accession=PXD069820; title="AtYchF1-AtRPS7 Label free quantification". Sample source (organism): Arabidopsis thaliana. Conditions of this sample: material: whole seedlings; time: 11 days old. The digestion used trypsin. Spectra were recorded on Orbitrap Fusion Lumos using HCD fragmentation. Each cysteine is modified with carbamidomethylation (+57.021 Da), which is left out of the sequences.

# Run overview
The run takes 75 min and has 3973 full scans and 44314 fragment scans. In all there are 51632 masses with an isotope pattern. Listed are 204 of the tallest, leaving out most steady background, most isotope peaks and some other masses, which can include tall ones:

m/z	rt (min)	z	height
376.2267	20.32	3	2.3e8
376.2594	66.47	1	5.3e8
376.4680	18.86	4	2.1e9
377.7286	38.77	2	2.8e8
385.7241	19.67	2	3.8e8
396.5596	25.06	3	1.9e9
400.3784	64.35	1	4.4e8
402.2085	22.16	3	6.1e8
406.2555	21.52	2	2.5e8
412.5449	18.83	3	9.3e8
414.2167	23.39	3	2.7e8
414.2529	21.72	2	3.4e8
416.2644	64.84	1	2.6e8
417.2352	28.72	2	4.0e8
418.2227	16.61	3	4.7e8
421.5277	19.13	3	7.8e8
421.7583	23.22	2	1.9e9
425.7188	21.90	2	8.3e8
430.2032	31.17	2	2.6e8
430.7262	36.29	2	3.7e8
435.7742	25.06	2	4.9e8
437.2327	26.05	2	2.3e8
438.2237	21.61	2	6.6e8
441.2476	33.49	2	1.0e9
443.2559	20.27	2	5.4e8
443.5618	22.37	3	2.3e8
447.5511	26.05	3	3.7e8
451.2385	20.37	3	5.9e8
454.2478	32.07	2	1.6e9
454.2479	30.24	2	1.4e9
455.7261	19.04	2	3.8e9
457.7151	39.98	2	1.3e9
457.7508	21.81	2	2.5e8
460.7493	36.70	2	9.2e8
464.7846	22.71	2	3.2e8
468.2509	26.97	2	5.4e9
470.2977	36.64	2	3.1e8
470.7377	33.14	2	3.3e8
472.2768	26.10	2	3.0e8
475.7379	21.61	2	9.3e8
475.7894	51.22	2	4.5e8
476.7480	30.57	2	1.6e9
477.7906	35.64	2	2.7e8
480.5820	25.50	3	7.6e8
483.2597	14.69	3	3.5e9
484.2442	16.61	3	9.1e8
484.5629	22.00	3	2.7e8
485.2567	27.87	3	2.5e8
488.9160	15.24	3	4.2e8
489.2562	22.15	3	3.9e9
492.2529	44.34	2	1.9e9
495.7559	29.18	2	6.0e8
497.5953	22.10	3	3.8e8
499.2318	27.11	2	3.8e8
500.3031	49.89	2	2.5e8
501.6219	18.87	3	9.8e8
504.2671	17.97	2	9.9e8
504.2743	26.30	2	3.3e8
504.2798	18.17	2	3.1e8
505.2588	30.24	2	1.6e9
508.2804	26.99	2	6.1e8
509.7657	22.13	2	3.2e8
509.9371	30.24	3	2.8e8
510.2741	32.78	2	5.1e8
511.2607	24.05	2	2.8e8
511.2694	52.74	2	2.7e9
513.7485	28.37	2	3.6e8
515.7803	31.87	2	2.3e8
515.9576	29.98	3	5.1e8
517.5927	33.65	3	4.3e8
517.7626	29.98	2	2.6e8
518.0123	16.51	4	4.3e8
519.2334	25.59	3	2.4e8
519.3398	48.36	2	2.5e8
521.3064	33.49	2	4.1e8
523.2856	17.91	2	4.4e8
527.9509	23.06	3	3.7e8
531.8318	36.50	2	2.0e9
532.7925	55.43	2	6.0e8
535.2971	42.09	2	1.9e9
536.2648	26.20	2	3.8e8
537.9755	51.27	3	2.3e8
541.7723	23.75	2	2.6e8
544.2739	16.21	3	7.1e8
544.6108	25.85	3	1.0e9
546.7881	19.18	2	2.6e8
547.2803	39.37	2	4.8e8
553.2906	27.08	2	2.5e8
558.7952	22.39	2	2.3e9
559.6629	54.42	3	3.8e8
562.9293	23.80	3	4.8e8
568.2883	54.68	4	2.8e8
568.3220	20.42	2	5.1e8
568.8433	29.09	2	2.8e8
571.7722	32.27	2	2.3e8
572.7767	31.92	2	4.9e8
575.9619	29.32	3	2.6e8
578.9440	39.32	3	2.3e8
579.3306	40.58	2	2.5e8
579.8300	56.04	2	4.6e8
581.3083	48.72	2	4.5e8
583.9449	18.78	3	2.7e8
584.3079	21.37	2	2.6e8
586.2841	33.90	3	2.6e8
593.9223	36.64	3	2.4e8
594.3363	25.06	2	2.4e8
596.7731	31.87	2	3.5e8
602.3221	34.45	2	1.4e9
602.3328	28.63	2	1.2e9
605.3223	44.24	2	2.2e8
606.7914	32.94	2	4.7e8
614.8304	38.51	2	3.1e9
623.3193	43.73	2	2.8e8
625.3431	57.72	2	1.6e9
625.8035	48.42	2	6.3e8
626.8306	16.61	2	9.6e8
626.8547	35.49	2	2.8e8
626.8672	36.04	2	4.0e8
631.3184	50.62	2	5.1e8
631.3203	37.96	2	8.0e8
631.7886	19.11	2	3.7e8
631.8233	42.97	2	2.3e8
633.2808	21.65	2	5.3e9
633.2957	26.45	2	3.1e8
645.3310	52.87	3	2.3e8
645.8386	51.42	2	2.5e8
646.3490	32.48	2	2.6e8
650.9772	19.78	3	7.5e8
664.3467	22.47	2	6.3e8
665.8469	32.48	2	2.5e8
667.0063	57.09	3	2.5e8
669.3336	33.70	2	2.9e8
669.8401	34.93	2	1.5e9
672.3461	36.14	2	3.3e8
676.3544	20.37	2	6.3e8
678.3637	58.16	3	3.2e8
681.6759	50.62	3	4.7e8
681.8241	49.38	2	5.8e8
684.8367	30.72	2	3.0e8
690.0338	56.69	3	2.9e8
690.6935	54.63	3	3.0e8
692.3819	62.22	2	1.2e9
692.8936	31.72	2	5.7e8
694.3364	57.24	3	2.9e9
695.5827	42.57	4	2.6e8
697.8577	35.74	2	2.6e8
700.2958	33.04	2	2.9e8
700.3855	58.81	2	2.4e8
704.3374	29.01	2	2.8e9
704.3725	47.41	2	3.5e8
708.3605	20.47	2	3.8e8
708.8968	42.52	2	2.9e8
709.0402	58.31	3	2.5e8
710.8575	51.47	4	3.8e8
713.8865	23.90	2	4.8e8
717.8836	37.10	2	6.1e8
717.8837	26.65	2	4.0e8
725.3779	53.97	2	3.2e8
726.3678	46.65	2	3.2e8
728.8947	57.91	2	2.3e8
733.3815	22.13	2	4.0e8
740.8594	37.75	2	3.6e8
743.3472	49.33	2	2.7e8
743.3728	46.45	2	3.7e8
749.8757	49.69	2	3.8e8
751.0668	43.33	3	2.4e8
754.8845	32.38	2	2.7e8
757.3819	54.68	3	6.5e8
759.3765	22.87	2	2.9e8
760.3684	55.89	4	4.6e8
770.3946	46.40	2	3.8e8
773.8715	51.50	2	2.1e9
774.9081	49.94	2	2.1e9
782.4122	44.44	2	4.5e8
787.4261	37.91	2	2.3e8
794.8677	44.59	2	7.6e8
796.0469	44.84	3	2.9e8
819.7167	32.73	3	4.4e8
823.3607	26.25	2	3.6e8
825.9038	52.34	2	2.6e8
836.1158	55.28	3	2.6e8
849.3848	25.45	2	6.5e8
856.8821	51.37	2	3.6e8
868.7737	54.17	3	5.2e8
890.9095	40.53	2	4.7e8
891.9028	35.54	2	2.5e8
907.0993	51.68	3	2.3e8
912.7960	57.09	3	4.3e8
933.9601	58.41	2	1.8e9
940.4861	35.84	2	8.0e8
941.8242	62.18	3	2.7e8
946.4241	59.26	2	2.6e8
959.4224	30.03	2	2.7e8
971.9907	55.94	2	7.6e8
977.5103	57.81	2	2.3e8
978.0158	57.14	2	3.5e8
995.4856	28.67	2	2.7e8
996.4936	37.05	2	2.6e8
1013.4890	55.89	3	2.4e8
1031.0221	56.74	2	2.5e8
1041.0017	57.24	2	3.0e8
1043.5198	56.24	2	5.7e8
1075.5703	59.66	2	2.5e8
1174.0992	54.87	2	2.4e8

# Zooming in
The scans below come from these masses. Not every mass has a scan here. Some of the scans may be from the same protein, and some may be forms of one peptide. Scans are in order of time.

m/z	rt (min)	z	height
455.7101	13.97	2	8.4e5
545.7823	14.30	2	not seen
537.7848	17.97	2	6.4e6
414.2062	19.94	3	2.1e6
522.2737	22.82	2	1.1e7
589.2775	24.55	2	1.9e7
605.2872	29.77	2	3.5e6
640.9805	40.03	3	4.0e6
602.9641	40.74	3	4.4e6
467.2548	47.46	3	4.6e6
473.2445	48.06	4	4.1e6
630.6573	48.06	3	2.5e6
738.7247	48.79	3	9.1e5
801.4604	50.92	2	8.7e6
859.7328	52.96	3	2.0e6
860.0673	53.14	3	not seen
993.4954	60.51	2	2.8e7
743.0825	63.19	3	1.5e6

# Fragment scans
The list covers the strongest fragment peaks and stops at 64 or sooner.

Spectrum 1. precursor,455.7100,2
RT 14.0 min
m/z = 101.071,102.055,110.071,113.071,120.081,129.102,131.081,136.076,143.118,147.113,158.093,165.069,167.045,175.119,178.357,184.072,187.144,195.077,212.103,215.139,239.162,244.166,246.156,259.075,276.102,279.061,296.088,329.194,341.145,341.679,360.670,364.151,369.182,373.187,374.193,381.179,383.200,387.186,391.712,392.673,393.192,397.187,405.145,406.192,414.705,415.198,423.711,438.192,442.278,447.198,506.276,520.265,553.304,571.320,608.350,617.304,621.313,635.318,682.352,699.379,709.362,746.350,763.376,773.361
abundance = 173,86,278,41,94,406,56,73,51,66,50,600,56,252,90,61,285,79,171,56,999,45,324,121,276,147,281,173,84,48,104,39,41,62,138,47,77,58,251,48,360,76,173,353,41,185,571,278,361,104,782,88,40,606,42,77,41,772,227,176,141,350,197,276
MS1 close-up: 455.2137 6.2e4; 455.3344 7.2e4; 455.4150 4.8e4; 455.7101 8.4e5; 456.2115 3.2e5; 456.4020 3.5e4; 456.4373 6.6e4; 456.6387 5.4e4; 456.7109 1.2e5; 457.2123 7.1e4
Annotation: y1 +R = 175.119; y2 +A = 246.156; y3 +M(ox) = 393.192; y4 +L = 506.276; y5 +E = 635.318; y6 +Q = 763.376; b2 +M(ox)Q = 276.102; b3 +E = 405.145; y1-NH3 = 158.093; y3-CH4SO = 329.194; y4-CH4SO = 442.278; y5-CH4SO = 571.320; y5-H2O = 617.304; y6-CH4SO = 699.379; y6-NH3 = 746.350; y6-H2O++ = 373.187; b2-CH4SO = 212.103; b2-NH3 = 259.075; b3-CH4SO = 341.145; precursor-CH4SO++ = 423.711; precursor-NH3++ = 447.198; Imm-Q = 101.071; Imm-E = 102.055
Assignment: M(ox)QELM(ox)AR
Confidence: high, 99%
Protein: Uncharacterized protein (At1g29850, A0A178W4B8)

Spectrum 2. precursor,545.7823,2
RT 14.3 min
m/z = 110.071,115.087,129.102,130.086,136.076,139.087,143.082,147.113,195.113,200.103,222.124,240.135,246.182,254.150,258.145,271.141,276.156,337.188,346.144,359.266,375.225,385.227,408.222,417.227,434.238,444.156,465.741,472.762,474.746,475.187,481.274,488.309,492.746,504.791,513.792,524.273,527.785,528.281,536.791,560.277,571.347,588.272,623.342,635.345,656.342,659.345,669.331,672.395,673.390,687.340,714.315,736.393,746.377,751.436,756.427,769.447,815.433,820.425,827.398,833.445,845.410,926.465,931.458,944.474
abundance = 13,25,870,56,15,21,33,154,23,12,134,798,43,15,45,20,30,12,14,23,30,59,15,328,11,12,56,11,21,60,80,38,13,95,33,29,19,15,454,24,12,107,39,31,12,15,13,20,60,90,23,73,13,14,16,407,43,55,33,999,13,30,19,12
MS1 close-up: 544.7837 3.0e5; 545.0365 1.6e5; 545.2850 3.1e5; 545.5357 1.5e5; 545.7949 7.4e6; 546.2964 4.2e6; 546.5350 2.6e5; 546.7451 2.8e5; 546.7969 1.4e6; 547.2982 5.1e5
Annotation: y1 +K = 147.113; y2 +E = 276.156; y3 +V = 375.225; y4 +I = 488.309; y6 +GQ = 673.390; y7 +M(ox) = 820.425; y8++ +Q = 474.746; b2 +AA = 143.082; b3 +Q = 271.141; y1-H2O = 129.102; y1-NH3 = 130.086; y2-H2O = 258.145; y7-CH4SO = 756.427; y8-NH3 = 931.458; y8-H2O++ = 465.741; a2 = 115.087
Assignment: AAQM(ox)GQIVEK
Confidence: fairly high, 90%
Protein: Uncharacterized protein (At1g29850, A0A178W4B8)
Probably co-isolated: EKPTM(ox)ELVK (2+), giving y2 = 246.182; y3 = 359.266; y5 = 635.345; y6 = 736.393; y7 = 833.445; b7 = 845.410; b8 = 944.474

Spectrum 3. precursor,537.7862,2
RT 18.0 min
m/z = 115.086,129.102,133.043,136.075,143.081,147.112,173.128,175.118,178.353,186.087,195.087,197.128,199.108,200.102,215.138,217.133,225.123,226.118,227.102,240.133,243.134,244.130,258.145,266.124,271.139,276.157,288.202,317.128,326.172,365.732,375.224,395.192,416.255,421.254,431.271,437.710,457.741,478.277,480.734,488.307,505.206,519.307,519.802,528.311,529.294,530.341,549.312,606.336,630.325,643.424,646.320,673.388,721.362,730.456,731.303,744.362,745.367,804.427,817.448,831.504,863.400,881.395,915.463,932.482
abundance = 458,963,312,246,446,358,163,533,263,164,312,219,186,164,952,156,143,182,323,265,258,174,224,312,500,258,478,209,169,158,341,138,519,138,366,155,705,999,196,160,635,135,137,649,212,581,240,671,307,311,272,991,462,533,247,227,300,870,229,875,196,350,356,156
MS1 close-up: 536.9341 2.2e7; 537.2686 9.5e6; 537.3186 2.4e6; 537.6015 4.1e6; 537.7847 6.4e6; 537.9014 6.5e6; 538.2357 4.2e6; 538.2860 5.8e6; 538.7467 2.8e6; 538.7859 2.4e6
Relative to scan 2, the neutral mass is about 15.99 Da lighter. The peaks in common include scan 2's b2, b3, y1, y2, y3, y4 and y6. Shifted by that mass: scan 2's y7 to 804.427.
Annotation: y1 +K = 147.112; y2 +E = 276.157; y3 +V = 375.224; y4 +I = 488.307; y6 +GQ = 673.388; y7 +M = 804.427; y8 +Q = 932.482; b2 +AA = 143.081; b3 +Q = 271.139; y1-H2O = 129.102; y2-H2O = 258.145; y8-NH3 = 915.463; y8-H2O++ = 457.741; a2 = 115.086; internal QMG = 317.128
Assignment: AAQMGQIVEK
Confidence: high, 99%
Protein: Uncharacterized protein (At1g29850, A0A178W4B8)
Probably co-isolated: KDTCPECDGAGFVR (3+), giving y1 = 175.118; b2 = 244.130; y3 = 421.254; y4 = 478.277; b4 = 505.206; y5 = 549.312; y6 = 606.336; y7 = 721.362; b6 = 731.303; y8 = 881.395

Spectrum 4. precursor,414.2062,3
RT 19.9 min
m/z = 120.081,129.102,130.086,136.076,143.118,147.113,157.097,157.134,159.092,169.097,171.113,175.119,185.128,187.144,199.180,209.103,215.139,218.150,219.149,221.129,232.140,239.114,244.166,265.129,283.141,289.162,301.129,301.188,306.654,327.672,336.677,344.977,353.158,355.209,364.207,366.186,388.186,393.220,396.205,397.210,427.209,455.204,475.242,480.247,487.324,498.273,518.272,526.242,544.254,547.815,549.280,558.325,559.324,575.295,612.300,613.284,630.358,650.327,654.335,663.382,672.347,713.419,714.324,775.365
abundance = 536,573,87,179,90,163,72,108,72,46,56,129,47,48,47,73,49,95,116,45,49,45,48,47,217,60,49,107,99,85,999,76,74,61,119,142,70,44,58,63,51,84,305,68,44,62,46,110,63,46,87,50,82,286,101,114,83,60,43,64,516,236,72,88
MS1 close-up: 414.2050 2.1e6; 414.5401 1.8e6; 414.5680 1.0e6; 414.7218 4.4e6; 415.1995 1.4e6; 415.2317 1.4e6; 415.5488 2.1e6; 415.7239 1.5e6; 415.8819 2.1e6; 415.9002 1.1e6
Annotation: y1 +R = 175.119; y2 +N = 289.162; y3 +W = 475.242; y4 +H = 612.300; y4++ = 306.654; y5 +Y = 775.365; y5++ = 388.186; y7++ +AI = 480.247; y8+++ +H = 366.186; b3 +(carb)-THA = 353.158; Imm-Y = 136.076; Imm-W = 159.092
Assignment: (carb)-THAIYHWNR
Confidence: fairly high, 85%
Protein: Bifunctional purple acid phosphatase 26 (PAP26, Q949Y3)

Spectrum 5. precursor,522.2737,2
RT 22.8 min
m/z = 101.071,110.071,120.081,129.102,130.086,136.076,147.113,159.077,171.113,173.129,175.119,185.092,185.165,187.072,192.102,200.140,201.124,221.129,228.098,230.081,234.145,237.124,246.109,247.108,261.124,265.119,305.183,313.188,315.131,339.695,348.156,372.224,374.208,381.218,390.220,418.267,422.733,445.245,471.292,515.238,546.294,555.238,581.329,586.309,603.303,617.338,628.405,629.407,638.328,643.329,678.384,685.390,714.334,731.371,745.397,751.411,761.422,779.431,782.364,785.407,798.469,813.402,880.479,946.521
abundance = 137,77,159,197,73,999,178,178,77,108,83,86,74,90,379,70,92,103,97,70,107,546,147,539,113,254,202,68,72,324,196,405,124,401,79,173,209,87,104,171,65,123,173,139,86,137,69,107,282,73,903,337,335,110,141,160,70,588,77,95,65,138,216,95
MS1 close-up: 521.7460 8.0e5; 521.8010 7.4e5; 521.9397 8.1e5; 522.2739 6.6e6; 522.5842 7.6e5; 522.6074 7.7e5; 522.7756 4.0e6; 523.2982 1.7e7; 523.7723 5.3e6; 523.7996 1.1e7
Annotation: y1 +K = 147.113; y2 +S = 234.145; y3 +A = 305.183; y4 +L = 418.267; y5 +Y = 581.329; y6 +P = 678.384; y6++ = 339.695; y7 +T = 779.431; y7++ = 390.220; y8 +T = 880.479; b2 +YT = 265.119; y1-H2O = 129.102; y1-NH3 = 130.086; y4-NH3++ = 201.124; y7-H2O = 761.422; y7-H2O++ = 381.218; b2-H2O = 247.108; b3-H2O = 348.156; a2 = 237.124; internal PY = 261.124; internal PYL = 374.208; internal PYLA = 445.245; Imm-Y = 136.076
Assignment: YTTPYLASK
Confidence: high, 99%
Protein: Bifunctional purple acid phosphatase 26 (PAP26, Q949Y3)
Probably co-isolated: TGSIVDVPAGK (2+), giving b2 = 159.077; b3 = 246.109; y4 = 372.224; y5 = 471.292; y7 = 685.390; y8 = 798.469

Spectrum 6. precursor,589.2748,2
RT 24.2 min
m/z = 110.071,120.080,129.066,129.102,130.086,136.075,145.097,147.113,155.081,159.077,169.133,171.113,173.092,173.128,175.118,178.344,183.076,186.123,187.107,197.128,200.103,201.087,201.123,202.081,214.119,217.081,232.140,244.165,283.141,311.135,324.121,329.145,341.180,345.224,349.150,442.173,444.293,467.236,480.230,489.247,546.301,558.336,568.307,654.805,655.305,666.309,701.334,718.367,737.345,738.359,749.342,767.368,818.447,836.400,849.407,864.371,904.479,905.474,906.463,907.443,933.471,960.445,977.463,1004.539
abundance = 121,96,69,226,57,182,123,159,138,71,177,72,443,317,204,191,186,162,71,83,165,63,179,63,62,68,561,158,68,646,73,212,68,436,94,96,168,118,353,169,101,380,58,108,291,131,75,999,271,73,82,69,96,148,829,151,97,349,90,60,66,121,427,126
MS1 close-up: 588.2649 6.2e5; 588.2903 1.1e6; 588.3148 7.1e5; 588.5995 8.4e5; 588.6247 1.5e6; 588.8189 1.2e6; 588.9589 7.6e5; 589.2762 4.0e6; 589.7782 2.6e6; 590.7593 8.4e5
Annotation: y1 +R = 175.118; y2 +G = 232.140; y3 +L = 345.224; y4 +V = 444.293; y5 +N = 558.336; y6 +C = 718.367; y7 +M = 849.407; y8 +Q = 977.463; b2 +EA = 201.087; b3 +Q = 329.145; y6-NH3 = 701.334; y8-NH3 = 960.445; b2-H2O = 183.076; b3-H2O = 311.135; b4-H2O = 442.173; a2 = 173.092; internal LG = 171.113; internal NV-CO = 186.123; internal AQ = 200.103; internal NV = 214.119
Assignment: EAQMCNVLGR
Confidence: high, 99%
Protein: Transmembrane 9 superfamily member 9 (TMN9, Q9C5N2)

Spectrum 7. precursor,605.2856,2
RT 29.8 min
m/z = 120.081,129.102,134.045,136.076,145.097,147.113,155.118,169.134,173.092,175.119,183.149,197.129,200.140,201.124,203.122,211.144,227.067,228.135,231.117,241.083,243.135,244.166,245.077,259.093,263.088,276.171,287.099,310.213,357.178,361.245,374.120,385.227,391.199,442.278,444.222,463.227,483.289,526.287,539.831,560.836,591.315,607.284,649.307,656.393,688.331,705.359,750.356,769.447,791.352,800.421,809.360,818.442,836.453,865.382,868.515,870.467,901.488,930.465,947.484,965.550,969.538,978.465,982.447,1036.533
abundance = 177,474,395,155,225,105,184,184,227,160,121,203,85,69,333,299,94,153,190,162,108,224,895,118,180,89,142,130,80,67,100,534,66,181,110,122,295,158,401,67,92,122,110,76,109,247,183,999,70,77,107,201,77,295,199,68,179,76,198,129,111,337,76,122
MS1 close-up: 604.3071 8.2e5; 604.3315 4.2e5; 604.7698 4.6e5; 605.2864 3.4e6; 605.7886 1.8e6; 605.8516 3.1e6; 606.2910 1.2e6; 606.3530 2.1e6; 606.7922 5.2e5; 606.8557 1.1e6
Annotation: y1 +D = 134.045; y2 +E = 263.088; b2 +FK = 276.171; b3 +D = 391.199; b5 +SI = 591.315; b6 +N = 705.359; b7 +L = 818.442; b8 +E = 947.484; y2-H2O = 245.077; y3-H2O = 374.120; b6-NH3 = 688.331; b8-NH3 = 930.465; internal NLE = 357.178; Imm-F = 120.081
Assignment: FKDSINLEED
Confidence: high, 99%
Protein: Prefoldin subunit 4 (PFD4, Q9M4B5)

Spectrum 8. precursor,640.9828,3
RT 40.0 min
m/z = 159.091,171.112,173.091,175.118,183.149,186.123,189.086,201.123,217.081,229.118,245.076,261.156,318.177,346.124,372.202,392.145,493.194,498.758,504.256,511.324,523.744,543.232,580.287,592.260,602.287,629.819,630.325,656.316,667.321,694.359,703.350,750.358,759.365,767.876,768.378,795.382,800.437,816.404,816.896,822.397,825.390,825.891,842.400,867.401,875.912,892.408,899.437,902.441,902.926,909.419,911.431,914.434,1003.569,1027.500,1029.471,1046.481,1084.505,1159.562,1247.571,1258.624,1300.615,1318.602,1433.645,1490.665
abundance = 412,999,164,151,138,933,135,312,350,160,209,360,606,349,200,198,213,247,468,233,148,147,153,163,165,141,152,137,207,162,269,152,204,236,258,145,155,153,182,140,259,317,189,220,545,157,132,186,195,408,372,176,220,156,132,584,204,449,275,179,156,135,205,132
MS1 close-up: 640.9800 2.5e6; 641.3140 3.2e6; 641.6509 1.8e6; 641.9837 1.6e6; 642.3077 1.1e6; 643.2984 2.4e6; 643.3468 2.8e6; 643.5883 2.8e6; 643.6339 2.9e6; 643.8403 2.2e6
Annotation: y2 +KN = 261.156; y3 +G = 318.177; y4 +W = 504.256; y5 +Y = 667.321; y6 +Q = 795.382; y7 +N = 909.419; y8 +H = 1046.481; y8++ = 523.744; y9 +L = 1159.562; y9++ = 580.287; y10 +V = 1258.624; y10++ = 629.819; y11++ +F = 703.350; y12++ +E = 767.876; y13++ +D = 825.390; y14++ +T = 875.912; y15++ +A = 911.431; b2 +VA = 171.112; y12-NH3++ = 759.365; y14-NH3++ = 867.401; y15-NH3++ = 902.926; internal AT = 173.091; internal GK = 186.123; internal TD-CO = 189.086; internal TD = 217.081; internal DE = 245.076; internal TDE = 346.124; internal WGK = 372.202; internal DEF = 392.145; internal TDEF = 493.194; internal HNQY = 543.232; Imm-W = 159.091; y10++ isotope = 630.325; y12++ isotope = 768.378; y13++ isotope = 825.891
Assignment: VATDEFVLHNQYWGKN
Confidence: high, 99%
Protein: Bifunctional purple acid phosphatase 26 (PAP26, Q949Y3)

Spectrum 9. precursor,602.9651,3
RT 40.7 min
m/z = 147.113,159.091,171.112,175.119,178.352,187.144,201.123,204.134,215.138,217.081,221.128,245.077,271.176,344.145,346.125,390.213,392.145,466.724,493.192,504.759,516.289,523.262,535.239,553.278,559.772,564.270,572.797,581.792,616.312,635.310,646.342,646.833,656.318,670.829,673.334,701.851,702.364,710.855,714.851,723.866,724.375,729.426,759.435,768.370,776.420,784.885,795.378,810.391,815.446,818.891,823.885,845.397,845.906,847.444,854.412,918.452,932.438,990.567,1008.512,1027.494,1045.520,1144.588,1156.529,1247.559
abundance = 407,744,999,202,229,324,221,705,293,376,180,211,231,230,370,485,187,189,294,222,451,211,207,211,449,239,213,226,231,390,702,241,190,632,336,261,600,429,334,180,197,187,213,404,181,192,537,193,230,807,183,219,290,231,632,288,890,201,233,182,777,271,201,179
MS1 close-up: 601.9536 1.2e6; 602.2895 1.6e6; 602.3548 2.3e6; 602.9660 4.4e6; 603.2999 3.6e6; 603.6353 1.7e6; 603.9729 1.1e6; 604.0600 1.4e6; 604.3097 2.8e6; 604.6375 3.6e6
Relative to scan 8, the neutral mass is about 114.05 Da lighter. Recurring here: that scan's b2. Shifted by that mass, divided by the ion's charge: that scan's y4 to 390.213 (y3 here), y5 to 553.278 (y4 here), y7 to 795.378 (y6 here), y8 to 932.438 (y7 here), y8++ to 466.724 (y7++ here).
Annotation: y1 +K = 147.113; y2 +G = 204.134; y3 +W = 390.213; y4 +Y = 553.278; y6 +NQ = 795.378; y7 +H = 932.438; y7++ = 466.724; y8 +L = 1045.520; y8++ = 523.262; y9 +V = 1144.588; y9++ = 572.797; y11++ +EF = 710.855; y12++ +D = 768.370; y13++ +T = 818.891; y14++ +A = 854.412; b2 +VA = 171.112; y11-H2O++ = 701.851; y14-H2O++ = 845.397; y14-NH3++ = 845.906; internal TD = 217.081; internal DE = 245.077; internal TDE = 346.125; internal DEF = 392.145; internal TDEF = 493.192; Imm-W = 159.091
Assignment: VATDEFVLHNQYWGK
Confidence: high, 99%
Protein: Bifunctional purple acid phosphatase 26 (PAP26, Q949Y3)

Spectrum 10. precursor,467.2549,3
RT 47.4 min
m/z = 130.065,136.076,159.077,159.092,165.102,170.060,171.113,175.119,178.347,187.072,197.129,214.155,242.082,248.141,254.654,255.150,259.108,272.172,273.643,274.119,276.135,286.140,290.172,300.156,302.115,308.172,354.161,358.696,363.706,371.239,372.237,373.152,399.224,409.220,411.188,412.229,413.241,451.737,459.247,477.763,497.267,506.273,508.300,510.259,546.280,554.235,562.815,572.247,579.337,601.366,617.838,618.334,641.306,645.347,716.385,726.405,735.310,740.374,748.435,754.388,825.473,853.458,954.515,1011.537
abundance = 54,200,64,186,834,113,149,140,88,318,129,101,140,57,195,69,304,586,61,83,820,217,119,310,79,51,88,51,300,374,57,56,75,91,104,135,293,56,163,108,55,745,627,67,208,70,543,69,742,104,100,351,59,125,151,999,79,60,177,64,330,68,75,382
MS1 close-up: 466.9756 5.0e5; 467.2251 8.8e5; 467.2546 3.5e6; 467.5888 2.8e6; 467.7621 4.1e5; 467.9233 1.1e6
Annotation: y1 +R = 175.119; y2 +P = 272.172; y3 +V = 371.239; y4 +H = 508.300; y4++ = 254.654; y5 +A = 579.337; y5++ = 290.172; y6 +F = 726.405; y6++ = 363.706; y7 +V = 825.473; y7++ = 413.241; y8 +E = 954.515; y8++ = 477.763; y9 +G = 1011.537; y9++ = 506.273; y10++ +I = 562.815; b2 +FQ = 276.135; y9-H2O++ = 497.267; y11-H2O++ = 617.838; y11-NH3++ = 618.334; b2-NH3 = 259.108; a2 = 248.141; internal GE-CO = 159.077; internal IG = 171.113; internal GE = 187.072; internal VP = 197.129; internal GEV = 286.140; internal IGE = 300.156; internal AHV = 308.172; internal IGEV = 399.224
Assignment: FQIGEVFAHVPR
Confidence: high, 99%
Protein: Prefoldin subunit 4 (PFD4, Q9M4B5)

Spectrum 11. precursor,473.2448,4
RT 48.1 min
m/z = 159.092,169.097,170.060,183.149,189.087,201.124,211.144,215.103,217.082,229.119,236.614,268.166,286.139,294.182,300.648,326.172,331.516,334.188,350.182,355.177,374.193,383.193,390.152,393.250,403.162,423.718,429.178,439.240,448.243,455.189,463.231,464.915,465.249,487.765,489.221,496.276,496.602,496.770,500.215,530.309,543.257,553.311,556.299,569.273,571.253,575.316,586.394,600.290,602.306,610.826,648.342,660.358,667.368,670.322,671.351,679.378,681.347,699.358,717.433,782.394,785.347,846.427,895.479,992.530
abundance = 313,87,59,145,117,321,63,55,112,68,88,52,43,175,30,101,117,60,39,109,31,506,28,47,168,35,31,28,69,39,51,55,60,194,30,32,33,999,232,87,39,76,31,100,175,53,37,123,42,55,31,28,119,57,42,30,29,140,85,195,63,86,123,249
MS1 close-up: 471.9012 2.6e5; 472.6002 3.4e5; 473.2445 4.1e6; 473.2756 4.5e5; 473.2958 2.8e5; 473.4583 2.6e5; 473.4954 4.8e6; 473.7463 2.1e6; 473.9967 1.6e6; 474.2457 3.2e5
Annotation: y2 +FK = 294.182; y3 +V = 393.250; y4 +H = 530.309; y5 +H = 667.368; y5++ = 334.188; y6 +D = 782.394; y7 +L = 895.479; y7++ = 448.243; y8 +P = 992.530; y8++ = 496.770; y8+++ = 331.516; y9++ +I = 553.311; y10++ +D = 610.826; y11++ +V = 660.358; y13+++ +PA = 496.602; b2 +SE = 217.082; b3 +W = 403.162; b4 +P = 500.215; b5 +A = 571.253; b6 +V = 670.322; b7 +D = 785.347; y7-H2O++ = 439.240; y8-H2O++ = 487.765; y10-NH3++ = 602.306; a2 = 189.087; a5 = 543.257; internal PA = 169.097; internal IP-CO = 183.149; internal DI-CO = 201.124; internal IP = 211.144; internal VD = 215.103; internal DI = 229.119; internal PAV = 268.166; internal AVD = 286.139; internal DIP = 326.172; internal WPA = 355.177; internal HHV = 374.193; internal PAVD = 383.193; internal DHH = 390.152; internal PLDH = 463.231; internal DHHV = 489.221; internal PAVDI = 496.276; internal PLDHH = 600.290; internal PLDHHV = 699.358; Imm-W = 159.092
Assignment: SEWPAVDIPLDHHVFK
Confidence: high, 99%
Protein: Bifunctional purple acid phosphatase 26 (PAP26, Q949Y3)

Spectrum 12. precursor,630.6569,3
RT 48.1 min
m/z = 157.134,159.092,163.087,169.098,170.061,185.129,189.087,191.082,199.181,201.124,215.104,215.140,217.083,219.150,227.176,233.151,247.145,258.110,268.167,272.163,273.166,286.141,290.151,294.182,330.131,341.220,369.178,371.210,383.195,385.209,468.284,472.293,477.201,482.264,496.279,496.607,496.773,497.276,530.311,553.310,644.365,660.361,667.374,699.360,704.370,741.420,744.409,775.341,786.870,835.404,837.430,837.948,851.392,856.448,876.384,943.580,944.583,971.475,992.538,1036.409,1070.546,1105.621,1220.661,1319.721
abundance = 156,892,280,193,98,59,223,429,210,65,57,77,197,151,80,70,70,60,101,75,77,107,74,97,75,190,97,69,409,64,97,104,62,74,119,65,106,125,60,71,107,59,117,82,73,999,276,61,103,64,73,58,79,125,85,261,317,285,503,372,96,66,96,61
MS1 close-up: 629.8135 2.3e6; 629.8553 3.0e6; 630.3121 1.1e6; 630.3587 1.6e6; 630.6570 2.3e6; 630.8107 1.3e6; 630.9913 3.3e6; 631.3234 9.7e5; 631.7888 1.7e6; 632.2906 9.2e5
Same neutral mass as scan 11, in a different charge state and at about the same time. Shared peaks include that scan's y2, y4, y5, y8, y8++, y9++, y11++ and y13+++.
Annotation: y2 +FK = 294.182; y4 +HV = 530.311; y5 +H = 667.374; y8 +PLD = 992.538; y8++ = 496.773; y9 +I = 1105.621; y9++ = 553.310; y10 +D = 1220.661; y11 +V = 1319.721; y11++ = 660.361; y13++ +PA = 744.409; y13+++ = 496.607; b2 +SE = 217.083; y6-NH3++ = 383.195; a2 = 189.087; internal PAV = 268.167; internal AVD = 286.141; internal PAVDI = 496.279; internal PLDHHV = 699.360; Imm-W = 159.092; y8++ isotope = 497.276
Assignment: SEWPAVDIPLDHHVFK
Confidence: high, 99%
Protein: Bifunctional purple acid phosphatase 26 (PAP26, Q949Y3)

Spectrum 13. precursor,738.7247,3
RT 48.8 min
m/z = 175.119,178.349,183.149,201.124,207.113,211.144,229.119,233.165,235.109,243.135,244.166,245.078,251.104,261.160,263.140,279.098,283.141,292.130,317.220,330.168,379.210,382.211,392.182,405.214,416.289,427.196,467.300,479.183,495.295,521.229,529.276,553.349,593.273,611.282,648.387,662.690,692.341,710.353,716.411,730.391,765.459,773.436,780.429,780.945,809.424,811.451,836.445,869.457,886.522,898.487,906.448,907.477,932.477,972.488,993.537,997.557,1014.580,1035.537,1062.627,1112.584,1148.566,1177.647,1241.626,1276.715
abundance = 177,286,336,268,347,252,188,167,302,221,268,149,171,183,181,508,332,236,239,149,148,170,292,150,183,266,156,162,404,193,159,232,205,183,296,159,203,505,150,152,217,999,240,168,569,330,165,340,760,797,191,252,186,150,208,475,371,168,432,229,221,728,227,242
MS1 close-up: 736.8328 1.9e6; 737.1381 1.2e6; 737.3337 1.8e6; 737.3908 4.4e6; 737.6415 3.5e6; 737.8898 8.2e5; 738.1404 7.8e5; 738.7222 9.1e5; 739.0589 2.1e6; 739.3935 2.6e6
Annotation: y3 +GLK = 317.220; y4 +V = 416.289; y5 +H = 553.349; y6 +Y = 716.411; y7 +G = 773.436; y8 +L = 886.522; y9 +Q = 1014.580; y10 +Y = 1177.647; y11 +V = 1276.715; y14++ +PSV = 780.429; y19++ = 993.537; y19+++ = 662.690; b2 +ID = 229.119; y9-NH3 = 997.557; y17-H2O++ = 907.477; a2 = 201.124; internal PGQ = 283.141; internal YQL = 405.214; internal PGQGS = 427.196
Assignment: IDPGQGSPSVVYQLGYHVGLK
Confidence: high, 99%
Protein: Transmembrane 9 superfamily member 9 (TMN9, Q9C5N2)
Probably co-isolated: YAEDVSYGVIFGR (2+), giving y1 = 175.119; b2 = 235.109; y3 = 379.210; b4 = 479.183; y6 = 648.387; y7 = 811.451; y8 = 898.487; y10 = 1112.584; y11 = 1241.626

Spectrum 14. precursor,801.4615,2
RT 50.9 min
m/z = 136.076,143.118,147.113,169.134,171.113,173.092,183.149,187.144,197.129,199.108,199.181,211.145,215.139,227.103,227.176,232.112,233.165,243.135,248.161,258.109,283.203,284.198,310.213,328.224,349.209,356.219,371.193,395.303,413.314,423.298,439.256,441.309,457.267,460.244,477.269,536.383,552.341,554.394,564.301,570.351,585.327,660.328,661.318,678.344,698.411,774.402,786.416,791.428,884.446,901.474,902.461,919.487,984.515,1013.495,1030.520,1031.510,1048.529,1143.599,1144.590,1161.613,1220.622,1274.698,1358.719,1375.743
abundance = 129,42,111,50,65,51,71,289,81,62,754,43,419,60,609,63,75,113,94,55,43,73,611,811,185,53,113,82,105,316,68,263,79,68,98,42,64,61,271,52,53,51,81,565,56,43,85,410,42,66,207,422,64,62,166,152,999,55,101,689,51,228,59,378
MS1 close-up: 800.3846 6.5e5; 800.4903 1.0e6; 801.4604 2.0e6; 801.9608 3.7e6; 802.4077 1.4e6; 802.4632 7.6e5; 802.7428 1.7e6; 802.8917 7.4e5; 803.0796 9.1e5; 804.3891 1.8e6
Annotation: y1 +K = 147.113; y2 +T = 248.161; y3 +T = 349.209; y4 +Q = 477.269; y5 +S = 564.301; y6 +N = 678.344; y7 +I = 791.428; y8 +Q = 919.487; y8++ = 460.244; y9 +E = 1048.529; y10 +L = 1161.613; y11 +L = 1274.698; y12 +T = 1375.743; b2 +LI = 227.176; b3 +T = 328.224; b4 +L = 441.309; b5 +L = 554.394; y6-H2O = 660.328; y6-NH3 = 661.318; y7-NH3 = 774.402; y8-H2O = 901.474; y8-NH3 = 902.461; y9-H2O = 1030.520; y9-NH3 = 1031.510; y10-H2O = 1143.599; y10-NH3 = 1144.590; y12-NH3 = 1358.719; b3-H2O = 310.213; b4-H2O = 423.298; b5-H2O = 536.383; a2 = 199.181; a4 = 413.314; internal IT-CO = 187.144; internal IT-H2O = 197.129; internal IT = 215.139; internal LE = 243.135; internal EQ = 258.109; internal LLE = 356.219; internal LEQ = 371.193; internal TLLE = 457.267
Assignment: LITLLEQINSQTTK
Confidence: high, 99%
Protein: Uncharacterized protein (At1g29850, A0A178W4B8)

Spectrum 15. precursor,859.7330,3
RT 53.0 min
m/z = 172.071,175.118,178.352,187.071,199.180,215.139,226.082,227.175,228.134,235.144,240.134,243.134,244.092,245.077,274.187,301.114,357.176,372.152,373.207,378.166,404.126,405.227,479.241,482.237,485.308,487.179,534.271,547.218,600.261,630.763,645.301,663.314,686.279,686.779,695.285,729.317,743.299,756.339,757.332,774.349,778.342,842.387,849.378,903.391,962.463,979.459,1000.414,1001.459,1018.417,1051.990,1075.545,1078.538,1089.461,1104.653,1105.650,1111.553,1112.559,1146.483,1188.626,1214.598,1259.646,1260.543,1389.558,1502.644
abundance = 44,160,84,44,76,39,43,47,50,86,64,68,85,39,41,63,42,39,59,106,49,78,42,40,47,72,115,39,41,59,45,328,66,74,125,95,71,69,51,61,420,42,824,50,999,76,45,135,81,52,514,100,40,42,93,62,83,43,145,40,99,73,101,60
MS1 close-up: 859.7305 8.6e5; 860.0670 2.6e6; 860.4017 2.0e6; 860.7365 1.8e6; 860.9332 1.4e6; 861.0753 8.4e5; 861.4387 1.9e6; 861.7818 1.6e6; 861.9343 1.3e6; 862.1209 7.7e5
Annotation: y1 +R = 175.118; y2 +V = 274.187; y3 +M = 405.227; y4 +E = 534.271; y5 +E = 663.314; y6 +D = 778.342; y7 +A = 849.378; y8 +L = 962.463; y9 +I = 1075.545; y10 +L = 1188.626; b4 = 547.218; b6 +NL = 774.349; b7 +E = 903.391; b8 +D = 1018.417; b9 +A = 1089.461; b10 +G = 1146.483; b11++ +N = 630.763; b12 +E = 1389.558; b12++ = 695.285; b13 +L = 1502.644; y5-H2O = 645.301; b2-H2O = 240.134; b6-H2O = 756.339; b8-H2O = 1000.414; b12-H2O++ = 686.279; internal GN = 172.071; internal DA = 187.071; internal LI-CO = 199.180; internal LE-CO = 215.139; internal EN-H2O = 226.082; internal LI = 227.175; internal NL = 228.134; internal LE = 243.134; internal EN = 244.092; internal ED = 245.077; internal GNE = 301.114; internal ENL = 357.176; internal AGNE = 372.152; internal CEN = 404.126; b12-H2O++ isotope = 686.779
Assignment: EKCENLEDAGNELILADEEMVR
Confidence: high, 99%
Protein: Prefoldin subunit 4 (PFD4, Q9M4B5)

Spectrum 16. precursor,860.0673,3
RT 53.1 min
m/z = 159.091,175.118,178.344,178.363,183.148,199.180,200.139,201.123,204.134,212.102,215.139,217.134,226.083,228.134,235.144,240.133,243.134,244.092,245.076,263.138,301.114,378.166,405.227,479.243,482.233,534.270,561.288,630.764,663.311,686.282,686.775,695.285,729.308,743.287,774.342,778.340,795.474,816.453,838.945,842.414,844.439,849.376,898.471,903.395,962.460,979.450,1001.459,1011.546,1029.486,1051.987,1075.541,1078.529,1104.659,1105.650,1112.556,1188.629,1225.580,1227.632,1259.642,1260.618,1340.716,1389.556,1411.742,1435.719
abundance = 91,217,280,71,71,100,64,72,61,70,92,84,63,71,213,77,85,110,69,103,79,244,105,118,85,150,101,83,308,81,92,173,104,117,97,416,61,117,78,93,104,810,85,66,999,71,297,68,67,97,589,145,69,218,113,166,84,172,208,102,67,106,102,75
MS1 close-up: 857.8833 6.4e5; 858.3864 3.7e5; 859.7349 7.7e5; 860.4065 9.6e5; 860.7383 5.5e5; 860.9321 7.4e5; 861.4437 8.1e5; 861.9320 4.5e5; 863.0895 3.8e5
Annotation: y1 +R = 175.118; y3 +MV = 405.227; y4 +E = 534.270; y5 +E = 663.311; y6 +D = 778.340; y7 +A = 849.376; y8 +L = 962.460; y9 +I = 1075.541; y10 +L = 1188.629; b6 = 774.342; b7 +E = 903.395; b11++ = 630.764; b12 +E = 1389.556; b12++ = 695.285; b2-H2O = 240.133; b12-H2O++ = 686.282; b12-NH3++ = 686.775; internal NL-CO = 200.139; internal LE-CO = 215.139; internal EN-H2O = 226.083; internal NL = 228.134; internal LE = 243.134; internal EN = 244.092; internal ED = 245.076; internal GNE = 301.114
Assignment: EKCENLEDAGNELILADEEMVR picked at isotope +1
Confidence: high, 99%
Protein: Prefoldin subunit 4 (PFD4, Q9M4B5)

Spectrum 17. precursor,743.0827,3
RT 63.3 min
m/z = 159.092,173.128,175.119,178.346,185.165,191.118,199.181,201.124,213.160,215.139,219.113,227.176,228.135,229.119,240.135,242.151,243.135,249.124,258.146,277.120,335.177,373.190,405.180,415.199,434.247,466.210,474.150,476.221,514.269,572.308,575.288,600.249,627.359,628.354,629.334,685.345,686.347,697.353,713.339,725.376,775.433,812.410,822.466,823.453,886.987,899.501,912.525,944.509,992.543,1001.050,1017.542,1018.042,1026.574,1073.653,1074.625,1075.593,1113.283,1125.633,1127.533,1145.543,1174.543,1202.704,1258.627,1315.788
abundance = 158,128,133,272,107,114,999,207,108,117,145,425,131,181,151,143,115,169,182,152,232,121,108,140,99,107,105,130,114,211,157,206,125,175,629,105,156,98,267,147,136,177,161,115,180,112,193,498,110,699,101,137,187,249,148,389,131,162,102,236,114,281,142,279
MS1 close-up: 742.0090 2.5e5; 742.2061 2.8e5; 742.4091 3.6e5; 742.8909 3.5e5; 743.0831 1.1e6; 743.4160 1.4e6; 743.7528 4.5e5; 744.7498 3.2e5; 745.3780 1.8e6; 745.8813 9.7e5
Annotation: y3 +GMK = 335.177; y4 +V = 434.247; y7 +EVL = 775.433; y10 +GLK = 1073.653; y11 +E = 1202.704; y12 +I = 1315.788; y15++ +NDV = 822.466; y16++ +E = 886.987; y17++ +D = 944.509; y18++ +L = 1001.050; b2 +LI = 227.176; y18-NH3++ = 992.543; a2 = 199.181; internal DEND = 474.150
Assignment: LILDENDVIEGLKEVLVGMK
Confidence: fairly high, 90%
Protein: Peptidyl-prolyl cis-trans isomerase FKBP16-1, chloroplastic (FKBP16-1, Q944B0)

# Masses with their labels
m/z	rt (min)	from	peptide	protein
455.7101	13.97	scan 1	M(ox)QELM(ox)AR	Uncharacterized protein (A0A178W4B8)
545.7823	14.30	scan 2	AAQM(ox)GQIVEK	Uncharacterized protein (A0A178W4B8)
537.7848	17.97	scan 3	AAQMGQIVEK	Uncharacterized protein (A0A178W4B8)
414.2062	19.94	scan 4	(carb)-THAIYHWNR	PAP26
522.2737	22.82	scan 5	YTTPYLASK	PAP26
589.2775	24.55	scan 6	EAQMCNVLGR	TMN9
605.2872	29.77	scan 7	FKDSINLEED	PFD4
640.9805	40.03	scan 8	VATDEFVLHNQYWGKN	PAP26
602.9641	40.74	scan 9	VATDEFVLHNQYWGK	PAP26
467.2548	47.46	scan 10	FQIGEVFAHVPR	PFD4
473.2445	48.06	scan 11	SEWPAVDIPLDHHVFK	PAP26
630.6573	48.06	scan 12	SEWPAVDIPLDHHVFK	PAP26
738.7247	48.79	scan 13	IDPGQGSPSVVYQLGYHVGLK	TMN9
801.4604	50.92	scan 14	LITLLEQINSQTTK	Uncharacterized protein (A0A178W4B8)
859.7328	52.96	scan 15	EKCENLEDAGNELILADEEMVR	PFD4
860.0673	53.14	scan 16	EKCENLEDAGNELILADEEMVR picked at isotope +1	PFD4
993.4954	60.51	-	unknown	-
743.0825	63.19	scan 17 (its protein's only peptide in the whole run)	LILDENDVIEGLKEVLVGMK	FKBP16-1 (rests on one peptide)

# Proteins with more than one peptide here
- Scans 1, 2, 3 and 14: 3 peptides of Uncharacterized protein (At1g29850, A0A178W4B8). These scans cover residues 14-20, 87-96 and 102-115 of its 130 residues.
- Scans 4, 5, 8, 9, 11 and 12: 5 peptides of Bifunctional purple acid phosphatase 26 (PAP26, Q949Y3). These scans cover residues 31-46, 249-257, 424-432 and 439-454 of its 475 residues.
- Scans 6 and 13: 2 peptides of Transmembrane 9 superfamily member 9 (TMN9, Q9C5N2). These scans cover residues 100-109 and 146-166 of its 644 residues.
- Scans 7, 10, 15 and 16: 3 peptides of Prefoldin subunit 4 (PFD4, Q9M4B5). These scans cover residues 44-77 and 120-129 of its 129 residues.